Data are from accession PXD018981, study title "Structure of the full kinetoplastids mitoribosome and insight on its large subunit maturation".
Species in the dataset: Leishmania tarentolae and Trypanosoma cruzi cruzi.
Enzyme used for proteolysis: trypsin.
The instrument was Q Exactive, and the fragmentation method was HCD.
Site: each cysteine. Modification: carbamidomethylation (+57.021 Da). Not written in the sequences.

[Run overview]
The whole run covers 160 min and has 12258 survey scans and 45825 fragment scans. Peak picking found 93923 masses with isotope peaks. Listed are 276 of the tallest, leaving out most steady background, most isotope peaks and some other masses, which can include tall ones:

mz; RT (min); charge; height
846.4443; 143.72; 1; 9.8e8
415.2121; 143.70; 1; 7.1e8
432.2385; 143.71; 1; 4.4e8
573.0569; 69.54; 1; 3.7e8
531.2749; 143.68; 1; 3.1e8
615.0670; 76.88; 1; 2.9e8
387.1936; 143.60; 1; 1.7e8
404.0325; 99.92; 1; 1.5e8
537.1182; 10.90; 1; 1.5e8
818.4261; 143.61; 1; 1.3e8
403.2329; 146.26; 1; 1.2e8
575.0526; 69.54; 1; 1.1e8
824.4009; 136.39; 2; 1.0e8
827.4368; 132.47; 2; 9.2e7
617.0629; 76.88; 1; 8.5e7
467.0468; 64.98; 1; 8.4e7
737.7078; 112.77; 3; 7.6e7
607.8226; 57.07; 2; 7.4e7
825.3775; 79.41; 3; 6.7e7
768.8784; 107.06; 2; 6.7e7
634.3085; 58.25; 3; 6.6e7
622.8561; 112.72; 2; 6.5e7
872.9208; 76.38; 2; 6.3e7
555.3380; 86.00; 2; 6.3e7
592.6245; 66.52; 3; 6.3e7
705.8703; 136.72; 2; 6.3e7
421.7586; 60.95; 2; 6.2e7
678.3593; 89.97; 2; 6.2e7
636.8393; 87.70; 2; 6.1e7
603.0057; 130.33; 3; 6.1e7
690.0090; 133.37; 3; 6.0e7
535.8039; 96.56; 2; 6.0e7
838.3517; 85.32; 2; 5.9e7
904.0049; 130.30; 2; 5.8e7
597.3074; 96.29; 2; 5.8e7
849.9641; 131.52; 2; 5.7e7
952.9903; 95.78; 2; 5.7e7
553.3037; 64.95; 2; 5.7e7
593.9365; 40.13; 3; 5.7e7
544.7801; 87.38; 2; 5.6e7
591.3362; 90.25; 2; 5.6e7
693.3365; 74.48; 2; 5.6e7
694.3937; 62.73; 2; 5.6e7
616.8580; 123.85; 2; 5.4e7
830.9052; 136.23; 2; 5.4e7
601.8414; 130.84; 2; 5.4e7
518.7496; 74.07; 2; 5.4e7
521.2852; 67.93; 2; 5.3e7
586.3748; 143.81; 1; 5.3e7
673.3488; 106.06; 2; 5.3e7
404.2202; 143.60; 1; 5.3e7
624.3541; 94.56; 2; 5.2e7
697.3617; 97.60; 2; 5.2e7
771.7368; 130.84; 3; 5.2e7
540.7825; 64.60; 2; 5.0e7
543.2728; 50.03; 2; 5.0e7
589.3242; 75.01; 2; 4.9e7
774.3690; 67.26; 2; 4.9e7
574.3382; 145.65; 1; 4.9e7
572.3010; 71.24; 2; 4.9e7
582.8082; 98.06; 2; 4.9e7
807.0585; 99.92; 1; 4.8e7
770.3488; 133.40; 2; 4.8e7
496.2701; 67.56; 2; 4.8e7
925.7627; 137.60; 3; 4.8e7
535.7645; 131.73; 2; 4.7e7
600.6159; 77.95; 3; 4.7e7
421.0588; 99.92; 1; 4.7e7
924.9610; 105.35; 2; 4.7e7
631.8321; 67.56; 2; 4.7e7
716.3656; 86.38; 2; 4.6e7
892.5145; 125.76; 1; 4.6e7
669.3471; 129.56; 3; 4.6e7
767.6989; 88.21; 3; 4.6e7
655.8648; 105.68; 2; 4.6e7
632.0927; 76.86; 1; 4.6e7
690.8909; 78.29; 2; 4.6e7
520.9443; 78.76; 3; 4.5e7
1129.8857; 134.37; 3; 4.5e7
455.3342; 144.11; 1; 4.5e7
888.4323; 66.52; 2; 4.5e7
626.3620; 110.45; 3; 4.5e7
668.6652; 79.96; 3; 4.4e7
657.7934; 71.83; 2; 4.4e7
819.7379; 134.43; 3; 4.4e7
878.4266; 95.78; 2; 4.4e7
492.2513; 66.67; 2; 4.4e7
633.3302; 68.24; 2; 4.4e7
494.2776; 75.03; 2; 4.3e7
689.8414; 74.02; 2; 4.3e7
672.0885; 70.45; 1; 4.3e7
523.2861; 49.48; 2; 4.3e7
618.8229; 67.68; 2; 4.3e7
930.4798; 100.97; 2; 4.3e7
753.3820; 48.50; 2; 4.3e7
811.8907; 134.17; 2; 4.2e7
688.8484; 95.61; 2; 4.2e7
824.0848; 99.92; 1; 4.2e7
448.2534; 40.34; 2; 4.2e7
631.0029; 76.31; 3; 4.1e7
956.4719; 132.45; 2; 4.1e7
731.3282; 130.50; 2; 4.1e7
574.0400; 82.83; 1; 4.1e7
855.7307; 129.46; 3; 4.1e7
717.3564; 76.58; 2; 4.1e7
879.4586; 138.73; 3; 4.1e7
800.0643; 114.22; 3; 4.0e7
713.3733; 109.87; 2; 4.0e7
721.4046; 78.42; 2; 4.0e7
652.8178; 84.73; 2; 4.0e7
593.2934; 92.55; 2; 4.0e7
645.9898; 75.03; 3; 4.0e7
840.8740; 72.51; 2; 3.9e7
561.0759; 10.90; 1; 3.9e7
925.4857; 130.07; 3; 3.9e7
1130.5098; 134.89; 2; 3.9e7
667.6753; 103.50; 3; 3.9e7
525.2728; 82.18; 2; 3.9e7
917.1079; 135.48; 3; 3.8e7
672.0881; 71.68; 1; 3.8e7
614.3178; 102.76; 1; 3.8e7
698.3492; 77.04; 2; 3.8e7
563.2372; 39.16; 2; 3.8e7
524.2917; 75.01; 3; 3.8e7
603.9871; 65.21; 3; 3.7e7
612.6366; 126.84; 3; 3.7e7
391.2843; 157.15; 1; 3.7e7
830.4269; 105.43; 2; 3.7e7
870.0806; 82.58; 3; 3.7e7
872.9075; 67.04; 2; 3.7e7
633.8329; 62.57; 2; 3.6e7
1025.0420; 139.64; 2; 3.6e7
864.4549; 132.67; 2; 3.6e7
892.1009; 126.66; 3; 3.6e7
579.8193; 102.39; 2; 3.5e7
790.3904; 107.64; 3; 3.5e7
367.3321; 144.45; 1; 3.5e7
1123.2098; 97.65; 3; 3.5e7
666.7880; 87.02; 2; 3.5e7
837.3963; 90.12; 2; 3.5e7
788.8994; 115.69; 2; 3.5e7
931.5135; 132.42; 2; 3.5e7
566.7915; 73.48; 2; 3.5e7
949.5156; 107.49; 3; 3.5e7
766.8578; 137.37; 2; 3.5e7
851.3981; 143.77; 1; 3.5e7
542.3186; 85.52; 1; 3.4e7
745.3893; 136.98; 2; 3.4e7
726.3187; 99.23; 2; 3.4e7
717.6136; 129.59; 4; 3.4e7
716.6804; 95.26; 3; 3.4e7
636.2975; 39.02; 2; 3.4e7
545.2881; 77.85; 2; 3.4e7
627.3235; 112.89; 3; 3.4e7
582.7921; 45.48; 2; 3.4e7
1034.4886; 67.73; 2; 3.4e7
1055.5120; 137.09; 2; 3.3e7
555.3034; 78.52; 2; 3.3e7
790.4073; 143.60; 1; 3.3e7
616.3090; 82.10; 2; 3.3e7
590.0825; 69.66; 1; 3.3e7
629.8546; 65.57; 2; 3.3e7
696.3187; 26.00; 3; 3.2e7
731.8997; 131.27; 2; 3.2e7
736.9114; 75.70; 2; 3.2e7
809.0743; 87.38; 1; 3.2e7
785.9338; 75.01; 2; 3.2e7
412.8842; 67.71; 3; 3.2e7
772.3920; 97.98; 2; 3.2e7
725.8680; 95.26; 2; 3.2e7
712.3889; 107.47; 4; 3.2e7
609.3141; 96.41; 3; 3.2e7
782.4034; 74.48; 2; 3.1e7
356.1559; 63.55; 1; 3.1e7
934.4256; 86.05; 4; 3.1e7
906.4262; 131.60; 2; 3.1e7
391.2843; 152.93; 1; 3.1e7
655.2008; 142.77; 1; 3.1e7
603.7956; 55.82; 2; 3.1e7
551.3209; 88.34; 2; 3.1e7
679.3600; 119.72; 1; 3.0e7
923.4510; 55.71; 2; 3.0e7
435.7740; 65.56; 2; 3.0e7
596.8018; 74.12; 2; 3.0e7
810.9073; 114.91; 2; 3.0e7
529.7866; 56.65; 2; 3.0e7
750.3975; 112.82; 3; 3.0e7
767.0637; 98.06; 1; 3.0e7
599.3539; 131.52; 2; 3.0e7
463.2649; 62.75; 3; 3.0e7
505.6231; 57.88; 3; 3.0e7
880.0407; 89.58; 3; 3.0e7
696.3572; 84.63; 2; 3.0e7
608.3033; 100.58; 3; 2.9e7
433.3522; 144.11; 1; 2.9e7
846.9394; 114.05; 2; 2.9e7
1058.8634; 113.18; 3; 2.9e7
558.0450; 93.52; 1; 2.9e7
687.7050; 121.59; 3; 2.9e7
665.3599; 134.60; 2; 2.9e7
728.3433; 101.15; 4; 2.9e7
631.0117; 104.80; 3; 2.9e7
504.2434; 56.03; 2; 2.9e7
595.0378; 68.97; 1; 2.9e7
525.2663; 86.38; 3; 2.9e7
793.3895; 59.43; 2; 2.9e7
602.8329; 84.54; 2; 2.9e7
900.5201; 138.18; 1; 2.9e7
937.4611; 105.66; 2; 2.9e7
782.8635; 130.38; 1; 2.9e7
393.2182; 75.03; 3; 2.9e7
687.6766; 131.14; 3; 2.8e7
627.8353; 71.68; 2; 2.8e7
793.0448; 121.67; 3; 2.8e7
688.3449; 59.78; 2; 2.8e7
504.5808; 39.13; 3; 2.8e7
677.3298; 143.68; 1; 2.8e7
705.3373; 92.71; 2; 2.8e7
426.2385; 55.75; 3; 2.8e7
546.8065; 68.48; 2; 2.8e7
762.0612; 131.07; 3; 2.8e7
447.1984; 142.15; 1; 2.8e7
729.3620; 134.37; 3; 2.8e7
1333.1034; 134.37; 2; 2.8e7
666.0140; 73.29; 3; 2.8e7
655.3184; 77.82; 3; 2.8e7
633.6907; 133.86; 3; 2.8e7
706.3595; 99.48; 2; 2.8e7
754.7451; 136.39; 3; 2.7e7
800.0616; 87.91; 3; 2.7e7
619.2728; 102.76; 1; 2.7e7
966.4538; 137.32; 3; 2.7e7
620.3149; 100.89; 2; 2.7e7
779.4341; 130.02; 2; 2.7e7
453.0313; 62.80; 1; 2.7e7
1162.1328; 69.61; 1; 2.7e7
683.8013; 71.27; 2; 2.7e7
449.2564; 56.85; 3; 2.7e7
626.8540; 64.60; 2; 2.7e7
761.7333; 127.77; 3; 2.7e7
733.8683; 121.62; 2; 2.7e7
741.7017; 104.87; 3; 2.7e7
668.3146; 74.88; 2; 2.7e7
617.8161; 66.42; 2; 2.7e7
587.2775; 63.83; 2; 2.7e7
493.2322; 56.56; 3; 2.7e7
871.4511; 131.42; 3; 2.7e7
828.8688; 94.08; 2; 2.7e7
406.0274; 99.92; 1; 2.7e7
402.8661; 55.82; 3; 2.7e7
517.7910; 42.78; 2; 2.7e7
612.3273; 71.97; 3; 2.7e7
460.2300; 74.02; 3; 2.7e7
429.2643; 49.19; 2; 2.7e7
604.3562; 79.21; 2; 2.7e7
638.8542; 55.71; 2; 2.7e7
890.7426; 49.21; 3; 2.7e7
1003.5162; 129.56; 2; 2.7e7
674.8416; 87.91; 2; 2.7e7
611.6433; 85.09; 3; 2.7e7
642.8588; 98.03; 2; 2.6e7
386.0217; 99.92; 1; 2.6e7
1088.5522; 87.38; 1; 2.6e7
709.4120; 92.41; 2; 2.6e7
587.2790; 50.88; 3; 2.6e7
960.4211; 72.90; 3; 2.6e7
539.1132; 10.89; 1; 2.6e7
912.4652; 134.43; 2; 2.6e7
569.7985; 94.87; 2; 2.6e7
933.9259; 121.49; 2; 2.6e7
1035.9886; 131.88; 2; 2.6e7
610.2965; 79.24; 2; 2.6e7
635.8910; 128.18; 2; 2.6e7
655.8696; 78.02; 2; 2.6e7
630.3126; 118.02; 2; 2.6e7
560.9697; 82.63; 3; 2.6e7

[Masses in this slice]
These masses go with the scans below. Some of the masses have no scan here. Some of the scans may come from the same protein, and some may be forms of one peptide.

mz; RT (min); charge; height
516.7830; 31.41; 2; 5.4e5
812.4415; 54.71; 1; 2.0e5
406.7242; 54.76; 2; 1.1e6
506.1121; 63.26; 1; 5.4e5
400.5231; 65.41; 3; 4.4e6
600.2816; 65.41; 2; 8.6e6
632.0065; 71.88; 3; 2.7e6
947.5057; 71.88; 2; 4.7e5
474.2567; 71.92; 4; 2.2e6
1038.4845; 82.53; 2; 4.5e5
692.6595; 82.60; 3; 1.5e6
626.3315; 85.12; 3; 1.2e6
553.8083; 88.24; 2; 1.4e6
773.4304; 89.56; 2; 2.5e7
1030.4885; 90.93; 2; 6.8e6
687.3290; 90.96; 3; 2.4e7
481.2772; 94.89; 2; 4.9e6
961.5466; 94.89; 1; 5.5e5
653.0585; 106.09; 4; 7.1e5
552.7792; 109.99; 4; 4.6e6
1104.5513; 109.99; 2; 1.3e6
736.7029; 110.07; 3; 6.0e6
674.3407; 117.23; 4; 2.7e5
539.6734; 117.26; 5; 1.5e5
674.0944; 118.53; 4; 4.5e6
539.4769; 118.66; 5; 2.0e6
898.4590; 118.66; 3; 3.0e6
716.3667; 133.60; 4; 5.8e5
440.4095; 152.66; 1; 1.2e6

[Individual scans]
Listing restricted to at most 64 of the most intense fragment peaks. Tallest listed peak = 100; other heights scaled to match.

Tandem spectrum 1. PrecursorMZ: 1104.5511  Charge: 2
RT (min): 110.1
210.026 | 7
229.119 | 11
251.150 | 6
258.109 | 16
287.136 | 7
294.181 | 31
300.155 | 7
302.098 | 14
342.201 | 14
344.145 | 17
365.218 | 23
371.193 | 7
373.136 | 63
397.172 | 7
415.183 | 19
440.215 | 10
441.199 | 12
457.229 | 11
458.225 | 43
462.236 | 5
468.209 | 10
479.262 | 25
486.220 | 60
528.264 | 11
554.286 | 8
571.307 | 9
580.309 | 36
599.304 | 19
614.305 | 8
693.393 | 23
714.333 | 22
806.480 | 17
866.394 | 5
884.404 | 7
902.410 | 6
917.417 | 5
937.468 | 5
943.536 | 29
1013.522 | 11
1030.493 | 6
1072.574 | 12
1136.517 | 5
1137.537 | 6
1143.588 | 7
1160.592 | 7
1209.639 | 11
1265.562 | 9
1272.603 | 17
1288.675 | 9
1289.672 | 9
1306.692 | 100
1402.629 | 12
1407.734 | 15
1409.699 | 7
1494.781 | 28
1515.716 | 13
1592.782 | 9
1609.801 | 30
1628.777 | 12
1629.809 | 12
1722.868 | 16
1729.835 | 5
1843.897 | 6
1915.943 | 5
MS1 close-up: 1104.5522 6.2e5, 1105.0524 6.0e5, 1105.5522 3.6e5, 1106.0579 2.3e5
Candidates:
1. AADDLLDSTPHEHLLTNAFK | 99%
Peaks accounted for: 229.119: int(DL), 251.150: int(HL), 258.109: b3, 287.136: int(TNA), 294.181: y2, 302.098: int(ADD), 342.201: int(DLL), 344.145: int(DDL), 365.218: y3, 373.136: b4, 415.183: int(ADDL), 457.229: int(DDLL), 458.225: a5, 462.236: y4-NH3, 468.209: b5-H2O, 479.262: y4, 486.220: b5, 571.307: a6, 580.309: y5, 599.304: b6, 614.305: int(PHEHL), 693.393: y6, 714.333: b7, 806.480: y7, 884.404: b9-H2O, 902.410: b9, 943.536: y8, 1072.574: y9, 1136.517: b11, 1209.639: y10, 1265.562: b12, 1288.675: y11-H2O, 1289.672: y11-NH3, 1306.692: y11, 1402.629: b13, 1407.734: y12, 1494.781: y13, 1515.716: b14, 1592.782: y14-NH3, 1609.801: y14, 1628.777: b15, 1722.868: y15, 1729.835: b16, 1843.897: b17

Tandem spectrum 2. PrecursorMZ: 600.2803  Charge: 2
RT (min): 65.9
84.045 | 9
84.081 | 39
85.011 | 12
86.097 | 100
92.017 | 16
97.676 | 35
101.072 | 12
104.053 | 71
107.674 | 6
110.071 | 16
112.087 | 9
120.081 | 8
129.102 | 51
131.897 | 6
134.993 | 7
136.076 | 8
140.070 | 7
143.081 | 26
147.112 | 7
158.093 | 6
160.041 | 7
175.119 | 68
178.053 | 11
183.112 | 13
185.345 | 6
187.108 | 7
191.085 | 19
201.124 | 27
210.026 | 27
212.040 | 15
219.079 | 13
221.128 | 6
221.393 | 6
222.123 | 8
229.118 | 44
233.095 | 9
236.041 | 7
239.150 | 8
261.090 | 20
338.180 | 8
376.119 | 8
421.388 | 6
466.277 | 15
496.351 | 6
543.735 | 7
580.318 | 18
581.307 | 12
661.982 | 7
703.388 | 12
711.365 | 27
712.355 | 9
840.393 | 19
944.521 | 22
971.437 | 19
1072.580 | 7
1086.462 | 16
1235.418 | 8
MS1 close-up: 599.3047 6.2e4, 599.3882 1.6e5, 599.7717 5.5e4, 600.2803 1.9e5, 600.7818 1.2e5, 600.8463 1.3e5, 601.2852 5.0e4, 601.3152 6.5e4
Candidates:
1. LDMEMNKYR | 50%
2. IDMEMNKYR | 50%
These differ only by I and L, which have the same mass.
Peaks accounted for, assuming the first: 84.045: imm E-H2O, 84.081: imm K-NH3, 86.097: imm L/I, 104.053: imm M, 112.087: imm R-NH3, 136.076: imm Y, 158.093: y1-NH3, 175.119: y1, 201.124: a2, 229.118: b2, 233.095: int(ME-CO), 261.090: int(ME), 338.180: y2, 376.119: int(DME), 466.277: y3, 543.735: y8++, 580.318: y4, 711.365: y5, 840.393: y6, 971.437: y7, 1086.462: y8

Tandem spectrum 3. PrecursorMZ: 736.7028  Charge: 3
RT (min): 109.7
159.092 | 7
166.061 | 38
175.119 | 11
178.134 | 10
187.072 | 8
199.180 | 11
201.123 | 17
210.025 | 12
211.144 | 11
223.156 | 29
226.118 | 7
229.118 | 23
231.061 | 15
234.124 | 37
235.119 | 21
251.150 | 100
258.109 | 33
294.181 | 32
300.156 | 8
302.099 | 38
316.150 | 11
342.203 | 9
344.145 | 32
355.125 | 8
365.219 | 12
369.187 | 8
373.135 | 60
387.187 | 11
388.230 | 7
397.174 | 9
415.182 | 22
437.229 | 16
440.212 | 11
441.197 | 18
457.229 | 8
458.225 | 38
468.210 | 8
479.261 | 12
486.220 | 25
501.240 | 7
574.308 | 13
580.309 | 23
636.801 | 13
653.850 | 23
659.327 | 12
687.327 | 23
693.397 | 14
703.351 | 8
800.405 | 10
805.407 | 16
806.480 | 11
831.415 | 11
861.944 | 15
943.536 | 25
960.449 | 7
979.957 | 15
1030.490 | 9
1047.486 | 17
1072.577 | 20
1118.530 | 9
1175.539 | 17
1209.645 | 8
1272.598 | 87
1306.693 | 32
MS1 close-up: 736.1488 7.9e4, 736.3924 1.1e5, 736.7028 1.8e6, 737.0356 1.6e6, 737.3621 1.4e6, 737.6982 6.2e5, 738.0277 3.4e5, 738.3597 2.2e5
The same neutral mass as scan 1, in a different charge state and at about the same time. Shared peaks include that scan's y4, y5, y6, y7, y8, y9, y10 and y11.
Candidates:
1. AADDLLDSTPHEHLLTNAFK | 99%
Peaks accounted for: 258.109: b3, 294.181: y2, 302.099: int(ADD), 316.150: int(LDS), 342.203: int(DLL), 344.145: int(DDL), 355.125: b4-H2O, 365.219: y3, 373.135: b4, 415.182: int(ADDL), 457.229: int(DDLL), 458.225: a5, 468.210: b5-H2O, 479.261: y4, 486.220: b5, 580.309: y5, 653.850: y11++, 693.397: y6, 805.407: y14++, 806.480: y7, 861.944: y15++, 943.536: y8, 1072.577: y9, 1209.645: y10, 1306.693: y11
Likely co-fragmented peptide: LHWSLYHPGASEQEWAAAR, charge 3, m/z 737.03; its peaks: 175.119: y1, 251.150: b2, 388.230: y4, 437.229: b3, 574.308: y5, 703.351: y6, 800.405: b6, 831.415: y7, 960.449: y8, 1047.486: y9, 1118.530: y10, 1175.539: y11, 1272.598: y12

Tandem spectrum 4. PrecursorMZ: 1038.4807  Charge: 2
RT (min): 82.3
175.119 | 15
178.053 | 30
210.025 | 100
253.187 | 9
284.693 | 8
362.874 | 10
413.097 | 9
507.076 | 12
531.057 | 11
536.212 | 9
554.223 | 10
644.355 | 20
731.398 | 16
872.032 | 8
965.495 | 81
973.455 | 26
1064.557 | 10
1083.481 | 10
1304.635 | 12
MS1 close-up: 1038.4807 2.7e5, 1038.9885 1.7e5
Candidates:
1. AAM[+15.9949]YTGDAQSVPHSPLQMR | 90%
Peaks accounted for: 175.119: y1, 536.212: b5-H2O, 554.223: b5, 644.355: y5, 731.398: y6, 965.495: y8, 1064.557: y9

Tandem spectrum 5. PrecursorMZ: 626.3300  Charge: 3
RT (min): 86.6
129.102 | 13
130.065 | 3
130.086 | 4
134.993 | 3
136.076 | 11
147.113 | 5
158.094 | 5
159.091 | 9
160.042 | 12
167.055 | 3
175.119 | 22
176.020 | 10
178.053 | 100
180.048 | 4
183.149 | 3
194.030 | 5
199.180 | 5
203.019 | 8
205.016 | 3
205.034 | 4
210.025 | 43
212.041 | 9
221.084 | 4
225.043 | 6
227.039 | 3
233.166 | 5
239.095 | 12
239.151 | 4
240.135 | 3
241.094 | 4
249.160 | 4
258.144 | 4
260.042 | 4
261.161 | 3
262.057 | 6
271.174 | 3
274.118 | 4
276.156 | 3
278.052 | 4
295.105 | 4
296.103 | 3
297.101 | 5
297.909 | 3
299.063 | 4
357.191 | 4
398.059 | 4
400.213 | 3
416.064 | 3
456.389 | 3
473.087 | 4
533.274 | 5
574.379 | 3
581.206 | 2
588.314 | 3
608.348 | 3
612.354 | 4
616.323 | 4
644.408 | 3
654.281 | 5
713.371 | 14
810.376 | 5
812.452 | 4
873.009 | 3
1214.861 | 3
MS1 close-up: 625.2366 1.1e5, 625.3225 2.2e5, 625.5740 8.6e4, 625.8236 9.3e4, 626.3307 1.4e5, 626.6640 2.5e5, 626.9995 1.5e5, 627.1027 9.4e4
Candidates:
1. [-17.0265]-QQREEGVVRVPPASWR | 90%
Peaks accounted for: 158.094: y1-NH3, 159.091: imm W, 175.119: y1, 357.191: y6++, 533.274: b9++, 612.354: y11++, 616.323: y5, 654.281: b5, 713.371: y6, 810.376: b7, 812.452: y7

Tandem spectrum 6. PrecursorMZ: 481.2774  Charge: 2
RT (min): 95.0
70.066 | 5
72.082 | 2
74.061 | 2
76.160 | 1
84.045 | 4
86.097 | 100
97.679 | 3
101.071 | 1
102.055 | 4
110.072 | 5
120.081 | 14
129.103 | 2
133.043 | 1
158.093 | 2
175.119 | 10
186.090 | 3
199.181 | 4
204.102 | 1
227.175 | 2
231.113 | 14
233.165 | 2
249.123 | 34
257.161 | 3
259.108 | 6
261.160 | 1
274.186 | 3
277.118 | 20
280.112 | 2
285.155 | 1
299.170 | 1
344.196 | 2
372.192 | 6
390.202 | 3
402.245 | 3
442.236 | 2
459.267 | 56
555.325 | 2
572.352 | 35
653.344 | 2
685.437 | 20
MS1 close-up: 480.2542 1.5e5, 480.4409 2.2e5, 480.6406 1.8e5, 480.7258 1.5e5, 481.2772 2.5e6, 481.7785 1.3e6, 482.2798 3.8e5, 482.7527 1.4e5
Candidates:
1. EFLLGQVR | 99%
Peaks accounted for: 72.082: imm V, 84.045: imm E-H2O, 86.097: imm L/I, 101.071: imm Q, 102.055: a1, 120.081: imm F, 158.093: y1-NH3, 175.119: y1, 199.181: int(LL-CO), 227.175: int(LL), 233.165: int(FL-CO), 249.123: a2, 257.161: y2-NH3, 259.108: b2-H2O, 261.160: int(FL), 274.186: y2, 277.118: b2, 285.155: int(GQV), 299.170: int(LGQ), 372.192: b3-H2O, 390.202: b3, 402.245: y3, 442.236: y4-NH3, 459.267: y4, 555.325: y5-NH3, 572.352: y5, 685.437: y6

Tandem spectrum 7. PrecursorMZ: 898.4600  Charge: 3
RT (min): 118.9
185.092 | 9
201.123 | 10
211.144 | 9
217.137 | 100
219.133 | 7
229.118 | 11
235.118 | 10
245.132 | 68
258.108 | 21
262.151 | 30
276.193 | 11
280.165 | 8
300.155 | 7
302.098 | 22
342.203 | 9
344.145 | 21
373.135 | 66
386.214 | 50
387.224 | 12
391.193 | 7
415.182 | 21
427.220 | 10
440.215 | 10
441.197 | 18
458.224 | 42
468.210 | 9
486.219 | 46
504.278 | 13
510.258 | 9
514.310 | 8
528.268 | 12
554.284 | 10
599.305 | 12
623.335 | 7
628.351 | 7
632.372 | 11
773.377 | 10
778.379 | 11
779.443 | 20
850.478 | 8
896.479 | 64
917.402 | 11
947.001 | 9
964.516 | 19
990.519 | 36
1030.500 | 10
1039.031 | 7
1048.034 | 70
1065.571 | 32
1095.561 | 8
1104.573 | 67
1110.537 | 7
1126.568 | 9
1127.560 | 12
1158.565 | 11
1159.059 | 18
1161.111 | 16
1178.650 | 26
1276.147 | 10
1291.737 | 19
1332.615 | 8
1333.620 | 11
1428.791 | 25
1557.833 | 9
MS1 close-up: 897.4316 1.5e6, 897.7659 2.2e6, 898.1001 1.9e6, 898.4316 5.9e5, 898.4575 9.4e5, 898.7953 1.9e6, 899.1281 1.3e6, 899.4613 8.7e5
Against scan 1, this peptide measures about 485.27 Da heavier. The peaks in common include that scan's b3, b4, b5 and b6. Moved by the same mass: that scan's y2 to 779.443 (y6 here), y3 to 850.478 (y7 here), y4 to 964.516 (y8 here), y5 to 1065.571 (y9 here), y6 to 1178.650 (y10 here).
Candidates:
1. AADDLLDSTPHEHLLTNAFKLESR | 99%
Peaks accounted for: 201.123: int(DL-CO), 229.118: int(DL), 235.118: int(PH), 258.108: b3, 262.151: y2, 302.098: int(ADD), 342.203: int(DLL), 344.145: int(DDL), 373.135: b4, 391.193: y3, 415.182: int(ADDL), 458.224: a5, 468.210: b5-H2O, 486.219: b5, 504.278: y4, 599.305: b6, 632.372: y5, 779.443: y6, 850.478: y7, 896.479: y15++, 947.001: y16++, 964.516: y8, 990.519: y17++, 1039.031: y18-H2O++, 1048.034: y18++, 1065.571: y9, 1104.573: y19++, 1161.111: y20++, 1178.650: y10, 1276.147: y22++, 1291.737: y11, 1428.791: y12, 1557.833: y13

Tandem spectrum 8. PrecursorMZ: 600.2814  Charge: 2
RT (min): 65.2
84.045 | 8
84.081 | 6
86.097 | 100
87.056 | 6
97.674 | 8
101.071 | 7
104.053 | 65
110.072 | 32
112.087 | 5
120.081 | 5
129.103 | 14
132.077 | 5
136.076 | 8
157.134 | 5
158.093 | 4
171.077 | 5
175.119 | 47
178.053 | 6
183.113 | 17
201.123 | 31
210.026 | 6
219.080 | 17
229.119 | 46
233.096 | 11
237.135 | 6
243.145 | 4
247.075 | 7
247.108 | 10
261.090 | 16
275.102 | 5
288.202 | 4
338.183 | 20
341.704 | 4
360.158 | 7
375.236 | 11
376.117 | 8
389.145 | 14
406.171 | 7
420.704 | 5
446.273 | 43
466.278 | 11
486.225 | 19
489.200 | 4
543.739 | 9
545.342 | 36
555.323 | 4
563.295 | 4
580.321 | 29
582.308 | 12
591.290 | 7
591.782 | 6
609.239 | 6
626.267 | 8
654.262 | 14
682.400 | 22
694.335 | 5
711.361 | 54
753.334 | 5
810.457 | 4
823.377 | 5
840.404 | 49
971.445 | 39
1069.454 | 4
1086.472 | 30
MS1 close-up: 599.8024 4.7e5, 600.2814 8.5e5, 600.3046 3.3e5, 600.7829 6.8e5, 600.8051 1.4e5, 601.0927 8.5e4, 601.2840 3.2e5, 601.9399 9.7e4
Candidates:
1. LDMEMNKYR | 50%
2. IDMEMNKYR | 50%
These differ only by I and L, which have the same mass.
Peaks accounted for, assuming the first: 84.045: imm E-H2O, 84.081: imm K-NH3, 86.097: imm L/I, 87.056: imm N, 104.053: imm M, 112.087: imm R-NH3, 136.076: imm Y, 158.093: y1-NH3, 175.119: y1, 201.123: a2, 219.080: int(DM-CO), 229.119: b2, 233.096: int(ME-CO), 243.145: int(NK), 247.075: int(DM), 261.090: int(ME), 338.183: y2, 360.158: b3, 376.117: int(DME), 420.704: y6++, 466.278: y3, 486.225: y7++, 489.200: b4, 543.739: y8++, 563.295: y4-NH3, 580.321: y4, 694.335: y5-NH3, 711.361: y5, 823.377: y6-NH3, 840.404: y6, 971.445: y7, 1069.454: y8-NH3, 1086.472: y8

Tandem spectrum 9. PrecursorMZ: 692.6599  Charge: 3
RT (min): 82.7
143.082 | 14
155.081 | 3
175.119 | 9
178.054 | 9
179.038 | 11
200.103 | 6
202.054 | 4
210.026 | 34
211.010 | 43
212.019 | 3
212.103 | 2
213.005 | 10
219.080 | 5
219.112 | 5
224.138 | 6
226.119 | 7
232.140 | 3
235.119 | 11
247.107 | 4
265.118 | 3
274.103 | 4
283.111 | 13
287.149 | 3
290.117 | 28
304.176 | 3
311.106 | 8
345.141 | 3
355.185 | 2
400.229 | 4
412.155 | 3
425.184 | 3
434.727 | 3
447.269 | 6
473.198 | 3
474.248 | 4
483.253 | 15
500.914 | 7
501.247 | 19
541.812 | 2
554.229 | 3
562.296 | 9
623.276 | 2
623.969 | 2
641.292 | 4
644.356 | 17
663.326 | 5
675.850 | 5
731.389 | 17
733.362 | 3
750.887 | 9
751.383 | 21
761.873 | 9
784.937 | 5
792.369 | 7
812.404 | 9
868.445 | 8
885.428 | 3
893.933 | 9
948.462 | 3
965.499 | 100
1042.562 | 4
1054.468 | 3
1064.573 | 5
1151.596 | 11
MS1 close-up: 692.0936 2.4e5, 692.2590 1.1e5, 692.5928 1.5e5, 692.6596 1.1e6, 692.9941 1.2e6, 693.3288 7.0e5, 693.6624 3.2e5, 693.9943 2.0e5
The same neutral mass as scan 4, in a different charge state and at about the same time. Recurring here: that scan's b5, y1, y5, y6, y8 and y9.
Candidates:
1. AAM[+15.9949]YTGDAQSVPHSPLQMR | 99%
Peaks accounted for: 143.082: b2, 175.119: y1, 200.103: int(AQ), 219.080: int(AM[+15.9949]), 226.119: b3-CH4SO, 235.119: int(PH), 247.107: int(YT-H2O), 265.118: int(YT), 274.103: int(TGD), 283.111: int(M[+15.9949]Y-CO), 290.117: b3, 311.106: int(M[+15.9949]Y), 345.141: int(TGDA), 412.155: int(M[+15.9949]YT), 434.727: y7++, 474.248: y8-H2O++, 483.253: y8++, 554.229: b5, 644.356: y5, 675.850: y12++, 731.389: y6, 733.362: y13++, 761.873: y14++, 812.404: y15++, 868.445: y7, 893.933: y16++, 965.499: y8, 1064.573: y9, 1151.596: y10

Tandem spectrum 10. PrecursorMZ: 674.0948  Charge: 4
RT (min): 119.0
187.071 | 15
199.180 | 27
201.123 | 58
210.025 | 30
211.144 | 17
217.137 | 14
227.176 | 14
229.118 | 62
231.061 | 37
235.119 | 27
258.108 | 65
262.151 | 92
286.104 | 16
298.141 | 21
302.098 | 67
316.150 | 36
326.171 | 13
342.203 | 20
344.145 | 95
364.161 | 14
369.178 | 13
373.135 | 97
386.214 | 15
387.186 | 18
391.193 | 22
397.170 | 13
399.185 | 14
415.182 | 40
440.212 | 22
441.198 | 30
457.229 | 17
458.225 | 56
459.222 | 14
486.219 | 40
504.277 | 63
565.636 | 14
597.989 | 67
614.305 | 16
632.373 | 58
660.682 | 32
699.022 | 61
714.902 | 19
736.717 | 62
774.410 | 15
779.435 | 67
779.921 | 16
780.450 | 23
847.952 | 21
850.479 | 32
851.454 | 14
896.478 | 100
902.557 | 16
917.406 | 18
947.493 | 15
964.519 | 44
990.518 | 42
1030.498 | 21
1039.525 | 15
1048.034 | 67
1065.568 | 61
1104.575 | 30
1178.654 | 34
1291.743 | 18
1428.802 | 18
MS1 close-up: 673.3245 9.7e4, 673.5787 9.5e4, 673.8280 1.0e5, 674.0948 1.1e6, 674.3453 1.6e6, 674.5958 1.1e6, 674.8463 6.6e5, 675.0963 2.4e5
The same neutral mass as scan 7, at another charge and at about the same time. Shared peaks include that scan's y9, y10, y11, y12, y15++, y17++, y18++ and y19++.
Candidates:
1. AADDLLDSTPHEHLLTNAFKLESR | 99%
Peaks accounted for: 187.071: int(AD), 199.180: int(LL-CO), 201.123: int(DL-CO), 227.176: int(LL), 229.118: int(DL), 231.061: int(DD), 235.119: int(PH), 258.108: b3, 262.151: y2, 298.141: int(LDS-H2O), 302.098: int(ADD), 316.150: int(LDS), 342.203: int(DLL), 344.145: int(DDL), 364.161: int(PHE), 373.135: b4, 391.193: y3, 415.182: int(ADDL), 457.229: int(DDLL), 458.225: a5, 486.219: b5, 504.277: y4, 565.636: y14+++, 597.989: y15+++, 614.305: int(PHEHL), 632.373: y5, 660.682: y17+++, 699.022: y18+++, 714.902: y12++, 736.717: y19+++, 774.410: y20+++, 779.435: y6, 847.952: y14++, 850.479: y7, 896.478: y15++, 947.493: y8-NH3, 964.519: y8, 990.518: y17++, 1039.525: y18-NH3++, 1048.034: y18++, 1065.568: y9, 1104.575: y19++, 1178.654: y10, 1291.743: y11, 1428.802: y12

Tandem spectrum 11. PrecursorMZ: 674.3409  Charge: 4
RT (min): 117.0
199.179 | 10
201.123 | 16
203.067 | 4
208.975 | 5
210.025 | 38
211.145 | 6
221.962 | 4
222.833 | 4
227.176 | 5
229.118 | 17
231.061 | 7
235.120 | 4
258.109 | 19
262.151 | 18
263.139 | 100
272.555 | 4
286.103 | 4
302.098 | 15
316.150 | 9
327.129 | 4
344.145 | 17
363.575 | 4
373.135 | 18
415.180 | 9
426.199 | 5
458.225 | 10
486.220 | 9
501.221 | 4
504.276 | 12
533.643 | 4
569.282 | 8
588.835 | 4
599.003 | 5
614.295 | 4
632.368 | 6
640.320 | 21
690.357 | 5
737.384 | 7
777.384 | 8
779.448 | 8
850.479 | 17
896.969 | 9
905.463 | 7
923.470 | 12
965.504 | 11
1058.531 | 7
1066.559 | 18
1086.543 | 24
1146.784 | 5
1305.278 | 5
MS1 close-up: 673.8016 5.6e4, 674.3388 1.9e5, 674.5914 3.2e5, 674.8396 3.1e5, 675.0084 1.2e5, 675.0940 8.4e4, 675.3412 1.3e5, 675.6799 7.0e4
Relative to scan 7, this peptide measures about 0.98 Da heavier. Recurring here: scan 7's b3, b4, b5, y2, y4, y5, y6 and y7. Shifted by that mass, divided by the ion's charge: scan 7's y8 to 965.504, y9 to 1066.559, y15++ to 896.969.
Candidates:
1. AADDLLDSTPHEHLLTN[+0.9840]AFKLESR | 90%
Peaks accounted for: 258.109: b3, 262.151: y2, 302.098: int(ADD), 316.150: int(LDS), 344.145: int(DDL), 373.135: b4, 415.180: int(ADDL), 458.225: a5, 486.220: b5, 501.221: int(PHEH), 504.276: y4, 632.368: y5, 779.448: y6, 850.479: y7, 896.969: y15++, 965.504: y8, 1066.559: y9

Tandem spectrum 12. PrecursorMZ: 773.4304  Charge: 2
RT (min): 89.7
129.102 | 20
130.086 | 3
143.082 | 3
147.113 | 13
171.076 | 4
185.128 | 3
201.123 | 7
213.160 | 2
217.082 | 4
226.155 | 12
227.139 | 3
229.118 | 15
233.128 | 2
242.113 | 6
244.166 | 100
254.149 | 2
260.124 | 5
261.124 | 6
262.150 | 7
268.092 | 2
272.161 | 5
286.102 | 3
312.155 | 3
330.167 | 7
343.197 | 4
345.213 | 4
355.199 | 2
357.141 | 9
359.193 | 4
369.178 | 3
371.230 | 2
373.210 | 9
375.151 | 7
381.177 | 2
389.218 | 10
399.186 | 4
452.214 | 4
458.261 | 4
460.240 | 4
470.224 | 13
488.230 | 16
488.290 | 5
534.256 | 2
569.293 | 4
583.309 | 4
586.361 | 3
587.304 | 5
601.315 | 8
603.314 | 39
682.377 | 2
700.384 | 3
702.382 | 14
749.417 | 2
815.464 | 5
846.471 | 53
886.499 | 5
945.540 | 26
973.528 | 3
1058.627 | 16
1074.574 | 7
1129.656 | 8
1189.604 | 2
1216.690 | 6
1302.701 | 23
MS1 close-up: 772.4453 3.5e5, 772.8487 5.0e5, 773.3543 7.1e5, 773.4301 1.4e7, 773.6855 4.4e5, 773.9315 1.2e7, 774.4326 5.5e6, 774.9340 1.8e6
Candidates:
1. LDTSAIVPYKVDPK | 50%
2. IDTSAIVPYKVDPK | 50%
These differ only by I and L, which have the same mass.
Peaks accounted for, assuming the first: 129.102: y1-H2O, 130.086: y1-NH3, 147.113: y1, 185.128: int(AI), 201.123: a2, 213.160: int(IV), 217.082: int(DT), 226.155: y2-H2O, 227.139: y2-NH3, 229.118: b2, 233.128: int(PY-CO), 242.113: int(TSA-H2O), 244.166: y2, 254.149: int(SAI-H2O), 260.124: int(TSA), 261.124: int(PY), 272.161: int(SAI), 312.155: b3-H2O, 330.167: b3, 343.197: int(KVD), 359.193: y3, 371.230: int(SAIV), 373.210: int(TSAI), 375.151: int(DTSA), 389.218: int(PYK), 399.186: b4-H2O, 458.261: y4, 460.240: a5, 470.224: b5-H2O, 488.230: b5, 488.290: int(VPYK), 583.309: b6-H2O, 586.361: y5, 601.315: b6, 603.314: int(PYKVD), 682.377: b7-H2O, 700.384: b7, 749.417: y6, 846.471: y7, 945.540: y8, 1058.627: y9, 1129.656: y10, 1216.690: y11, 1302.701: b12

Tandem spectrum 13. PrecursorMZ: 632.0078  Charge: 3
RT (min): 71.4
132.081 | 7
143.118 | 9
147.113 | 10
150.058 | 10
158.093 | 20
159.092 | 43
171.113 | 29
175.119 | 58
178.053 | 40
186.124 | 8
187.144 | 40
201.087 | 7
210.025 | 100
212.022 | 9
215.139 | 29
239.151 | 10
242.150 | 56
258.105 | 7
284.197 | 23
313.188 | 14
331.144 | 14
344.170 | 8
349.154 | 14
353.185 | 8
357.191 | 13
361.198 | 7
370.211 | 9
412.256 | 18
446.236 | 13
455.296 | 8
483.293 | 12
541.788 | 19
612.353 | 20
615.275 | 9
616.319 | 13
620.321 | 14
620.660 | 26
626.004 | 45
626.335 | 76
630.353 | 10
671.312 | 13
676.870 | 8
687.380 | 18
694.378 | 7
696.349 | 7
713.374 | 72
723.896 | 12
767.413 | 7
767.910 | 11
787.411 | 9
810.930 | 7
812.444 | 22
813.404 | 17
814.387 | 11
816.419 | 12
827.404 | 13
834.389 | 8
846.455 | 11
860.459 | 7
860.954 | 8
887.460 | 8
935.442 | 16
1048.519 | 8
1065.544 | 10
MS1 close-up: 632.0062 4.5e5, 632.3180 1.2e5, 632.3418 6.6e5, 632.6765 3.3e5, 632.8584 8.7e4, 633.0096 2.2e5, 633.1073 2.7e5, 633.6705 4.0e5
Compared with scan 5, the neutral mass is about 17.03 Da heavier. Shared peaks include that scan's y1, y5, y6, y6++, y7 and y11++. Moved by the same mass, divided by the ion's charge: that scan's b5 to 671.312, b7 to 827.404, b9++ to 541.788.
Candidates:
1. QQREEGVVRVPPASWR | 99%
Peaks accounted for: 158.093: y1-NH3, 159.092: imm W, 175.119: y1, 344.170: y2-NH3, 353.185: int(PPAS), 357.191: y6++, 361.198: y2, 541.788: b9++, 612.353: y11++, 616.319: y5, 626.004: parent-H2O+++, 626.335: parent-NH3+++, 671.312: b5, 676.870: y12++, 696.349: y6-NH3, 713.374: y6, 723.896: b13++, 767.413: b14++, 767.910: b14++ isotope, 810.930: y14-NH3++, 812.444: y7, 827.404: b7, 860.459: b15++, 860.954: b15++ isotope, 1065.544: b9-NH3

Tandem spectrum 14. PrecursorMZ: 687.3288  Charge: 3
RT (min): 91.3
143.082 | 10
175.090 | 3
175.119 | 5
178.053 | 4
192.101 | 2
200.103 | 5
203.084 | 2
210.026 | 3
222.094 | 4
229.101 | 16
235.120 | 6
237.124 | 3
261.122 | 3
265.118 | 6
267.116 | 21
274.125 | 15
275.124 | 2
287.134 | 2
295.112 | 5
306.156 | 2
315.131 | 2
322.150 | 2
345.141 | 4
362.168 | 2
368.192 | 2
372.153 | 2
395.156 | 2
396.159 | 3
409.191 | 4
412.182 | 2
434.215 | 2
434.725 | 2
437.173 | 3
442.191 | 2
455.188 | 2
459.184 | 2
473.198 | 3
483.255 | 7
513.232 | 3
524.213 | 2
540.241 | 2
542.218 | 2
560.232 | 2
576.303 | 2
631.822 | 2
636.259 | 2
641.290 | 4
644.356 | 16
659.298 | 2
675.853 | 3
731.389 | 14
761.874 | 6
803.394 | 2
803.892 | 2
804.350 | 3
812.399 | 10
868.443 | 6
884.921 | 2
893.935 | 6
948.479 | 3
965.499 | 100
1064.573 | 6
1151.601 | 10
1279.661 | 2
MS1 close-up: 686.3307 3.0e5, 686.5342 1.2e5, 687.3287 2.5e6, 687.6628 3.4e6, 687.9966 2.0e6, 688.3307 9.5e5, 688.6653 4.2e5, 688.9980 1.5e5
Relative to scan 4, this peptide measures about 15.98 Da lighter. The peaks in common include that scan's y1, y5, y6, y8 and y9.
Candidates:
1. AAMYTGDAQSVPHSPLQMR | 99%
Peaks accounted for: 143.082: b2, 175.090: int(AM-CO), 175.119: y1, 200.103: int(AQ), 203.084: int(AM), 235.120: int(PH), 237.124: int(YT-CO), 265.118: int(YT), 267.116: int(MY-CO), 274.125: b3, 287.134: int(AQS), 295.112: int(MY), 306.156: y2, 315.131: int(DAQ), 322.150: int(PHS), 345.141: int(TGDA), 372.153: int(GDAQ), 396.159: int(MYT), 434.215: y3, 434.725: y7++, 483.255: y8++, 576.303: y10++, 631.822: y11-NH3++, 644.356: y5, 675.853: y12++, 731.389: y6, 761.874: y14++, 803.394: y15-H2O++, 803.892: y15-NH3++, 812.399: y15++, 868.443: y7, 884.921: y16-H2O++, 893.935: y16++, 948.479: y8-NH3, 965.499: y8, 1064.573: y9, 1151.601: y10, 1279.661: y11

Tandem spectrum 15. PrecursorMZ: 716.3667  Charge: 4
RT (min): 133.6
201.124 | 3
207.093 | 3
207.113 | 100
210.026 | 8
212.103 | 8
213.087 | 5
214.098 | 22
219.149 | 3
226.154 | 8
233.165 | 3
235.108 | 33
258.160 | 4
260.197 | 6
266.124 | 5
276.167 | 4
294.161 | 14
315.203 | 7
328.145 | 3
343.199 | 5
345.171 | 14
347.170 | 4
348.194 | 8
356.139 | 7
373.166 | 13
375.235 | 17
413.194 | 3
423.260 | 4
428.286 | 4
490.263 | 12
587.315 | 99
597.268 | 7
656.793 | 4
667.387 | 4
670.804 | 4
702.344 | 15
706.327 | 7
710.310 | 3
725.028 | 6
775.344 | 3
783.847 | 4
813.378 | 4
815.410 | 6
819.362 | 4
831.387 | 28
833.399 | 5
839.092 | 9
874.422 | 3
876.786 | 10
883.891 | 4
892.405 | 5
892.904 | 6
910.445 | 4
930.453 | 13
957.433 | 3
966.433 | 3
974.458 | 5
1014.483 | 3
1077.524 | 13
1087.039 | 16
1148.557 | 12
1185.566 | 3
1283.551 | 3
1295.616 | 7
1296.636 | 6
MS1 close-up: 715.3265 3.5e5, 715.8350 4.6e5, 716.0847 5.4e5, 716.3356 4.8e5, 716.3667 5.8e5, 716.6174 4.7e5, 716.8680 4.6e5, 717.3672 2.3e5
Candidates:
1. SFLATGLPKEAYTSEEWREMLYLK | 90%
Peaks accounted for: 207.113: a2, 235.108: b2, 260.197: y2, 343.199: int(LATG), 348.194: b3, 423.260: y3, 667.387: y5, 725.028: y17+++, 815.410: y20+++, 839.092: y21+++, 874.422: y13++, 876.786: y22+++, 974.458: y15++, 1087.039: y17++
Likely co-fragmented peptide: WWVSNDHEFVHQFAFVEDPDVTR, charge 4, m/z 715.83; its peaks: 276.167: y2, 373.166: b2, 375.235: y3, 490.263: y4, 587.315: y5, 702.344: y6, 831.387: y7, 930.453: y8, 1077.524: y9, 1148.557: y10

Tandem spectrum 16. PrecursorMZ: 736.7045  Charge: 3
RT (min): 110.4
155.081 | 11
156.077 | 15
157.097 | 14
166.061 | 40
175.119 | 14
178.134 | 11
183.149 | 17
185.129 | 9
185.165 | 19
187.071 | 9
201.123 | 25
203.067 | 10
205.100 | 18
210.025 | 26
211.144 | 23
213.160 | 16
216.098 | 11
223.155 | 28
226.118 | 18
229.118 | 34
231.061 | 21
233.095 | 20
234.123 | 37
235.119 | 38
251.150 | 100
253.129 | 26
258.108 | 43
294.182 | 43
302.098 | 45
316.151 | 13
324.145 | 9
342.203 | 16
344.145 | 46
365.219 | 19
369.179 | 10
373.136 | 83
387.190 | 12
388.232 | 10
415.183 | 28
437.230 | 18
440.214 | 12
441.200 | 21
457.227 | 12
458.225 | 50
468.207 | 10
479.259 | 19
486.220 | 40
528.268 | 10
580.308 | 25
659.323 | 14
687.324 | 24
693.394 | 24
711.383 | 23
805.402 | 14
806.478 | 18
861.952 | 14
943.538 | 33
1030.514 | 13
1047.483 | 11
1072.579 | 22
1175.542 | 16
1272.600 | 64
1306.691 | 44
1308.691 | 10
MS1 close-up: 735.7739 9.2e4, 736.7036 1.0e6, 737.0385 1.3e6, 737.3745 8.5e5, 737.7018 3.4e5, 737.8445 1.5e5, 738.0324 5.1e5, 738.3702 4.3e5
The same neutral mass as scan 1, in a different charge state and at about the same time. The peaks in common include that scan's y3, y4, y5, y6, y7, y8, y9 and y11.
Candidates:
1. AADDLLDSTPHEHLLTNAFK | 99%
Peaks accounted for: 258.108: b3, 294.182: y2, 302.098: int(ADD), 316.151: int(LDS), 342.203: int(DLL), 344.145: int(DDL), 365.219: y3, 373.136: b4, 415.183: int(ADDL), 457.227: int(DDLL), 458.225: a5, 468.207: b5-H2O, 479.259: y4, 486.220: b5, 580.308: y5, 693.394: y6, 805.402: y14++, 806.478: y7, 861.952: y15++, 943.538: y8, 1072.579: y9, 1306.691: y11

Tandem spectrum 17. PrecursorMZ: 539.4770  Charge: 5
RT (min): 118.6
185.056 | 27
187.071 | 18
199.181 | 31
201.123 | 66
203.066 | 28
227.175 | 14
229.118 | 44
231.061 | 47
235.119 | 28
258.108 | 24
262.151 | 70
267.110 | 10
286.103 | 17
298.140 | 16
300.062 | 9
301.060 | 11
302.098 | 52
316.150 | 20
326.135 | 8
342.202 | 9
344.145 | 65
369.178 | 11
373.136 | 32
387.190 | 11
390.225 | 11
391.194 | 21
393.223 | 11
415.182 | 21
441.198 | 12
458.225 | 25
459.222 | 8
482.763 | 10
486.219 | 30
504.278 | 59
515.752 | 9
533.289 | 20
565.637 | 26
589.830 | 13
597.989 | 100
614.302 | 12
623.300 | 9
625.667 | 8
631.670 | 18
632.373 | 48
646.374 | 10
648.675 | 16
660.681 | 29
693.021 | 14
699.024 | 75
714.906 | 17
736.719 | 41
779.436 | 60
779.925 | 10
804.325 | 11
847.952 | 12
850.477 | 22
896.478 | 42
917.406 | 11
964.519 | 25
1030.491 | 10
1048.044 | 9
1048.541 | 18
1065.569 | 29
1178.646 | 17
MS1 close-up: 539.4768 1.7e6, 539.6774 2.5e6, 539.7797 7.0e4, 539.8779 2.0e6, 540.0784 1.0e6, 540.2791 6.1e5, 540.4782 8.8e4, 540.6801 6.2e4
The same neutral mass as scan 10, in a different charge state and at about the same time. Shared peaks include that scan's y12++, y14++, y14+++, y15++, y15+++, y17+++, y18+++ and y19+++.
Candidates:
1. AADDLLDSTPHEHLLTNAFKLESR | 99%
Peaks accounted for: 185.056: int(DS-H2O), 187.071: int(AD), 199.181: int(LL-CO), 201.123: int(DL-CO), 203.066: int(DS), 227.175: int(LL), 229.118: int(DL), 231.061: int(DD), 235.119: int(PH), 258.108: b3, 262.151: y2, 267.110: int(HE), 298.140: int(LDS-H2O), 302.098: int(ADD), 316.150: int(LDS), 342.202: int(DLL), 344.145: int(DDL), 373.136: b4, 390.225: y6++, 391.194: y3, 415.182: int(ADDL), 458.225: a5, 482.763: y8++, 486.219: b5, 504.278: y4, 533.289: y9++, 565.637: y14+++, 589.830: y10++, 597.989: y15+++, 614.302: int(PHEHL), 631.670: y16+++, 632.373: y5, 646.374: y11++, 660.681: y17+++, 699.024: y18+++, 714.906: y12++, 736.719: y19+++, 779.436: y6, 847.952: y14++, 850.477: y7, 896.478: y15++, 964.519: y8, 1048.541: y9-NH3, 1065.569: y9, 1178.646: y10

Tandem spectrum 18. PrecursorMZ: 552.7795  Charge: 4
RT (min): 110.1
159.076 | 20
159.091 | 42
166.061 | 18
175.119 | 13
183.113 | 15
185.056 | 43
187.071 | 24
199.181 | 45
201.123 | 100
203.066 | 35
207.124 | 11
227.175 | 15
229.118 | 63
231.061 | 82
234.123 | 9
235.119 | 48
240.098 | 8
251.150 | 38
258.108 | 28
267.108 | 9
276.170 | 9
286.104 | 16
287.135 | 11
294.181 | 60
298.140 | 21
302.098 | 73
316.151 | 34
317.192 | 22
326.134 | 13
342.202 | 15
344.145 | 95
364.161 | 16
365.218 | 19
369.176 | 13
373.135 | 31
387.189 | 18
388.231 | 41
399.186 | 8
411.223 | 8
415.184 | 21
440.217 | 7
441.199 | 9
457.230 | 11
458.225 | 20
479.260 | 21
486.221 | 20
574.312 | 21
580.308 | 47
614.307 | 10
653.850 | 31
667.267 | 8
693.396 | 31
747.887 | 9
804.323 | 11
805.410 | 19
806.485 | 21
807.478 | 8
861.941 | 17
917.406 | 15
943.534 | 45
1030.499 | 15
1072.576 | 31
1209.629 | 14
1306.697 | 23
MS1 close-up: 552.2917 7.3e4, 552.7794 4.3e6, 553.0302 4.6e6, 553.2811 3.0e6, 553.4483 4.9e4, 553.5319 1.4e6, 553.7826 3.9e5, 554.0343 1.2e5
Same neutral mass as scan 1, at another charge and at about the same time. The peaks in common include that scan's y4, y5, y6, y7, y8, y9, y10 and y11.
Candidates:
1. AADDLLDSTPHEHLLTNAFK | 99%
Peaks accounted for: 183.113: y3++, 240.098: b3-H2O, 258.108: b3, 276.170: y2-H2O, 287.135: int(TNA), 294.181: y2, 298.140: int(LDS-H2O), 302.098: int(ADD), 316.151: int(LDS), 342.202: int(DLL), 344.145: int(DDL), 364.161: int(PHE), 365.218: y3, 373.135: b4, 415.184: int(ADDL), 457.230: int(DDLL), 458.225: a5, 479.260: y4, 486.221: b5, 580.308: y5, 614.307: int(PHEHL), 653.850: y11++, 693.396: y6, 747.887: y13++, 805.410: y14++, 806.485: y7, 861.941: y15++, 943.534: y8, 1072.576: y9, 1209.629: y10, 1306.697: y11

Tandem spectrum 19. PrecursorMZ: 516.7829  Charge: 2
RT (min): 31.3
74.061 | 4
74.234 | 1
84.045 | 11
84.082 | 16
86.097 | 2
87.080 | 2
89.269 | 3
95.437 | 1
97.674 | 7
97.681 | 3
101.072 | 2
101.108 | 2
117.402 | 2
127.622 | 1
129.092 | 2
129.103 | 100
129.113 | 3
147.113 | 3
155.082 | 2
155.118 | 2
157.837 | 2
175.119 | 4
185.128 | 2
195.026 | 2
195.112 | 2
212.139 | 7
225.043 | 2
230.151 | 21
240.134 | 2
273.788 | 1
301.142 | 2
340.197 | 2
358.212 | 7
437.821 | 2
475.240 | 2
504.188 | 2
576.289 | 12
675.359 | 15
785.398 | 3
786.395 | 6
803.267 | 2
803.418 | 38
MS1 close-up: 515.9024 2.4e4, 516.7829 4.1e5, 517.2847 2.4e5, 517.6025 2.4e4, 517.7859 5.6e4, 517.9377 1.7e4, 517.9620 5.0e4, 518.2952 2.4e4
Candidates:
1. TKQVTNWR | 99%
Peaks accounted for: 74.061: a1, 84.045: imm Q-NH3, 84.082: imm K-NH3, 101.072: imm Q, 101.108: imm K, 129.113: imm R, 175.119: y1, 212.139: b2-H2O, 230.151: b2, 340.197: b3-H2O, 358.212: b3, 475.240: y3, 576.289: y4, 675.359: y5, 786.395: y6-NH3, 803.418: y6

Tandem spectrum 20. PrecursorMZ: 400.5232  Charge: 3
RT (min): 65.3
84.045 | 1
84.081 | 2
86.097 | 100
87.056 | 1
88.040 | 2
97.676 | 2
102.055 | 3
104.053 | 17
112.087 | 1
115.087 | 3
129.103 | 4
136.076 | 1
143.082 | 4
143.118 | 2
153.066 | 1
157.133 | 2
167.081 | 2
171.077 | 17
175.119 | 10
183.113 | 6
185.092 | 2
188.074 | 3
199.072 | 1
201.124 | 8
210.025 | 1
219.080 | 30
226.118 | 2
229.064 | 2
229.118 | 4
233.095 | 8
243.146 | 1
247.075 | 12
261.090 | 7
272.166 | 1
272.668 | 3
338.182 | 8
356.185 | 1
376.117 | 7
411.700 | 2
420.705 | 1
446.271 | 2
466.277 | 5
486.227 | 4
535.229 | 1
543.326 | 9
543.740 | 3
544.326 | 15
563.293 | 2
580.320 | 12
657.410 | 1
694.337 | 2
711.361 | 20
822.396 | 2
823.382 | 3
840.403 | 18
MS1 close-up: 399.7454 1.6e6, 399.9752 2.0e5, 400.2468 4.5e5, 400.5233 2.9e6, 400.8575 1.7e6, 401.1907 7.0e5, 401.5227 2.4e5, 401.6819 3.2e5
Candidates:
1. LDMEMNKYR | 50%
2. IDMEMNKYR | 50%
These differ only by I and L, which have the same mass.
Peaks accounted for, assuming the first: 84.045: imm E-H2O, 84.081: imm K-NH3, 86.097: imm L/I, 87.056: imm N, 88.040: imm D, 102.055: imm E, 104.053: imm M, 112.087: imm R-NH3, 136.076: imm Y, 175.119: y1, 201.124: a2, 219.080: int(DM-CO), 229.118: b2, 233.095: int(ME-CO), 243.146: int(NK), 247.075: int(DM), 261.090: int(ME), 338.182: y2, 356.185: y5++, 376.117: int(DME), 411.700: y6-H2O++, 420.705: y6++, 466.277: y3, 486.227: y7++, 535.229: y8-NH3++, 543.740: y8++, 563.293: y4-NH3, 580.320: y4, 694.337: y5-NH3, 711.361: y5, 822.396: y6-H2O, 823.382: y6-NH3, 840.403: y6

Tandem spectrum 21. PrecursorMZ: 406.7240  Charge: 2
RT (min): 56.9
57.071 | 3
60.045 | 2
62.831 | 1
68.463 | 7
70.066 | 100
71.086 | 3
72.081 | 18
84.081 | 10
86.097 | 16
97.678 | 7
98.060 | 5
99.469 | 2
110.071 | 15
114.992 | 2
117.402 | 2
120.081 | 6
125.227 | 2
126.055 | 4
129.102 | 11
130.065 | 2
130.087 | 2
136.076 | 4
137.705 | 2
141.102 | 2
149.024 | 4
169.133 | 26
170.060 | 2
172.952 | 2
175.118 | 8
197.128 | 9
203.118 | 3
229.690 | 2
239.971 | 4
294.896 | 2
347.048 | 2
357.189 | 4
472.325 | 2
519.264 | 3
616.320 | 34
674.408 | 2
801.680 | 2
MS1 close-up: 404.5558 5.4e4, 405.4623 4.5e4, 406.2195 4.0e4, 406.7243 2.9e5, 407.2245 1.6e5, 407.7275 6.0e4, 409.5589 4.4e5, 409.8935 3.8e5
Relative to scan 13, this peptide measures about 1081.57 Da lighter. Shared peaks include scan 13's y1, y5 and y6++.
Candidates:
1. VPPASWR | 95%
Peaks accounted for: 60.045: imm S, 70.066: imm P, 72.081: imm V, 169.133: a2, 175.118: y1, 197.128: b2, 357.189: y6++, 519.264: y4, 616.320: y5

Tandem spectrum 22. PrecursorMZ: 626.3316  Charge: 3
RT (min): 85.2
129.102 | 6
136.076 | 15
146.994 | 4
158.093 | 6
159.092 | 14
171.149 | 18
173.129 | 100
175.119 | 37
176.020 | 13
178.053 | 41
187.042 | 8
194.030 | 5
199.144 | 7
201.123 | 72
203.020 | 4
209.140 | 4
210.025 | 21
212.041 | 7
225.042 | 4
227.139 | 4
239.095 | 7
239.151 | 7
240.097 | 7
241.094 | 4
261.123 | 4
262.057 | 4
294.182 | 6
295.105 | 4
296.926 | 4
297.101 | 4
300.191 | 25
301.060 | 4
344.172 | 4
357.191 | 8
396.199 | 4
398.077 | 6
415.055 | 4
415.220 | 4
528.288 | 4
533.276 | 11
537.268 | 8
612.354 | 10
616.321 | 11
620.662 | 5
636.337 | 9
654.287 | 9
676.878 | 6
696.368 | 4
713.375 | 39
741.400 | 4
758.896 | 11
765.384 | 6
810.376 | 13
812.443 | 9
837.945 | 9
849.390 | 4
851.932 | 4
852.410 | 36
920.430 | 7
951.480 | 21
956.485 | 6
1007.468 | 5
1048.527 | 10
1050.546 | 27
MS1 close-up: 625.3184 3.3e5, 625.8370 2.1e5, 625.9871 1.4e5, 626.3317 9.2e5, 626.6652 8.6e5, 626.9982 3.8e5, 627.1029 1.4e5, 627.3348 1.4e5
The same precursor as scan 5. The peaks in common include scan 5's b7, b9++, y1, y5, y6, y6++, y7 and y11++.
Candidates:
1. [-17.0265]-QQREEGVVRVPPASWR | 99%
Peaks accounted for: 158.093: y1-NH3, 159.092: imm W, 175.119: y1, 240.097: b2, 294.182: int(VPP), 344.172: y2-NH3, 357.191: y6++, 396.199: b3, 533.276: b9++, 612.354: y11++, 616.321: y5, 620.662: parent-NH3+++, 654.287: b5, 676.878: y12++, 713.375: y6, 741.400: y13++, 758.896: b14++, 810.376: b7, 812.443: y7, 851.932: b15++, 1048.527: b9-NH3

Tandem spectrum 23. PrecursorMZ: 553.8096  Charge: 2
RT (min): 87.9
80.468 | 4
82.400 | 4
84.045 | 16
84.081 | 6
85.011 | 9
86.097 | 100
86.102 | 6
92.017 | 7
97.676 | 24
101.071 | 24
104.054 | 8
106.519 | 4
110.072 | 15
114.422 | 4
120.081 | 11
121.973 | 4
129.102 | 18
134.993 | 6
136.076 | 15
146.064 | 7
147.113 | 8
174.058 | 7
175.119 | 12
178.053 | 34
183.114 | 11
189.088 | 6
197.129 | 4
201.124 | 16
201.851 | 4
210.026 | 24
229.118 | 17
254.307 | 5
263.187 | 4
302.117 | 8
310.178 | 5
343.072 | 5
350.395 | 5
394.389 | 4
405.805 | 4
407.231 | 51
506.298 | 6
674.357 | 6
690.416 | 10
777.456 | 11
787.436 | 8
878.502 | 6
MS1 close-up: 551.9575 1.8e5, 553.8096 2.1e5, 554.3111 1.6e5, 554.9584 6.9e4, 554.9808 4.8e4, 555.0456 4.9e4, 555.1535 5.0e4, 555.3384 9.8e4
Candidates:
1. LDTSAIVPYK | 50%
2. IDTSAIVPYK | 50%
These differ only by I and L, which have the same mass.
Peaks accounted for, assuming the first: 84.081: imm K-NH3, 86.097: imm L/I, 129.102: y1-H2O, 136.076: imm Y, 147.113: y1, 189.088: int(TS), 197.129: int(VP), 201.124: a2, 229.118: b2, 310.178: y2, 407.231: y3, 506.298: y4, 690.416: y6, 777.456: y7, 878.502: y8

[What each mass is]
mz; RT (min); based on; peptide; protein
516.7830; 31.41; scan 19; TKQVTNWR; Uncharacterized protein (A0A640KCQ4)
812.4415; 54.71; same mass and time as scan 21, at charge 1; VPPASWR; Uncharacterized protein (A0A640KCQ4)
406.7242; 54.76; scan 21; VPPASWR; Uncharacterized protein (A0A640KCQ4)
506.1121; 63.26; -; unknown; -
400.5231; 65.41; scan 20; LDMEMNKYR (I or L uncertain); Uncharacterized protein (A0A640KCQ4)
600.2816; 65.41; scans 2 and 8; LDMEMNKYR (I or L uncertain); Uncharacterized protein (A0A640KCQ4)
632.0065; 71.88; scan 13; QQREEGVVRVPPASWR; Uncharacterized protein (A0A640KCQ4)
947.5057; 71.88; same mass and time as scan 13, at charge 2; QQREEGVVRVPPASWR; Uncharacterized protein (A0A640KCQ4)
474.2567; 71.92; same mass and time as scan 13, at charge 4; QQREEGVVRVPPASWR; Uncharacterized protein (A0A640KCQ4)
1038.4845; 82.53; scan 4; AAM[+15.9949]YTGDAQSVPHSPLQMR; Uncharacterized protein (A0A640KCQ4)
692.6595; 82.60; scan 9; AAM[+15.9949]YTGDAQSVPHSPLQMR; Uncharacterized protein (A0A640KCQ4)
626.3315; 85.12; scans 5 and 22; [-17.0265]-QQREEGVVRVPPASWR; Uncharacterized protein (A0A640KCQ4)
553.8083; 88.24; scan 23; LDTSAIVPYK (I or L uncertain); Uncharacterized protein (A0A640KCQ4)
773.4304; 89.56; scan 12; LDTSAIVPYKVDPK (I or L uncertain); Uncharacterized protein (A0A640KCQ4)
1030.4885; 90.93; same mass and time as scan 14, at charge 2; AAMYTGDAQSVPHSPLQMR; Uncharacterized protein (A0A640KCQ4)
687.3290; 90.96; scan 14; AAMYTGDAQSVPHSPLQMR; Uncharacterized protein (A0A640KCQ4)
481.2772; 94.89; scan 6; EFLLGQVR; Uncharacterized protein (A0A640KCQ4)
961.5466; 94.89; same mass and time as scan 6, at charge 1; EFLLGQVR; Uncharacterized protein (A0A640KCQ4)
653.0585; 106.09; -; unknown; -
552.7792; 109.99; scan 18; AADDLLDSTPHEHLLTNAFK; Uncharacterized protein (A0A640KCQ4)
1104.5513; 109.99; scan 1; AADDLLDSTPHEHLLTNAFK; Uncharacterized protein (A0A640KCQ4)
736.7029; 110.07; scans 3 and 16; AADDLLDSTPHEHLLTNAFK; Uncharacterized protein (A0A640KCQ4)
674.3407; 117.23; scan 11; AADDLLDSTPHEHLLTN[+0.9840]AFKLESR; Uncharacterized protein (A0A640KCQ4)
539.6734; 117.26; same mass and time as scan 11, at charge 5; AADDLLDSTPHEHLLTN[+0.9840]AFKLESR; Uncharacterized protein (A0A640KCQ4)
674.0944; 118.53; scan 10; AADDLLDSTPHEHLLTNAFKLESR; Uncharacterized protein (A0A640KCQ4)
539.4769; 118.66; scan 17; AADDLLDSTPHEHLLTNAFKLESR; Uncharacterized protein (A0A640KCQ4)
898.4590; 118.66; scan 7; AADDLLDSTPHEHLLTNAFKLESR; Uncharacterized protein (A0A640KCQ4)
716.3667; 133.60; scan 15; SFLATGLPKEAYTSEEWREMLYLK; Uncharacterized protein (A0A640KCQ4)
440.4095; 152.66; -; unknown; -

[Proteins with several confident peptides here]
- Scans 1, 2, 3, 4, 5, 6, 7, 8, 9, 10, 11, 12, 13, 14, 15, 16, 17, 18, 19, 20, 21, 22 and 23: 11 peptides of Uncharacterized protein (LtaPh_1612200, A0A640KCQ4). These scans cover residues 408-415, 423-474, 476-513 and 522-545 of its 1813 residues.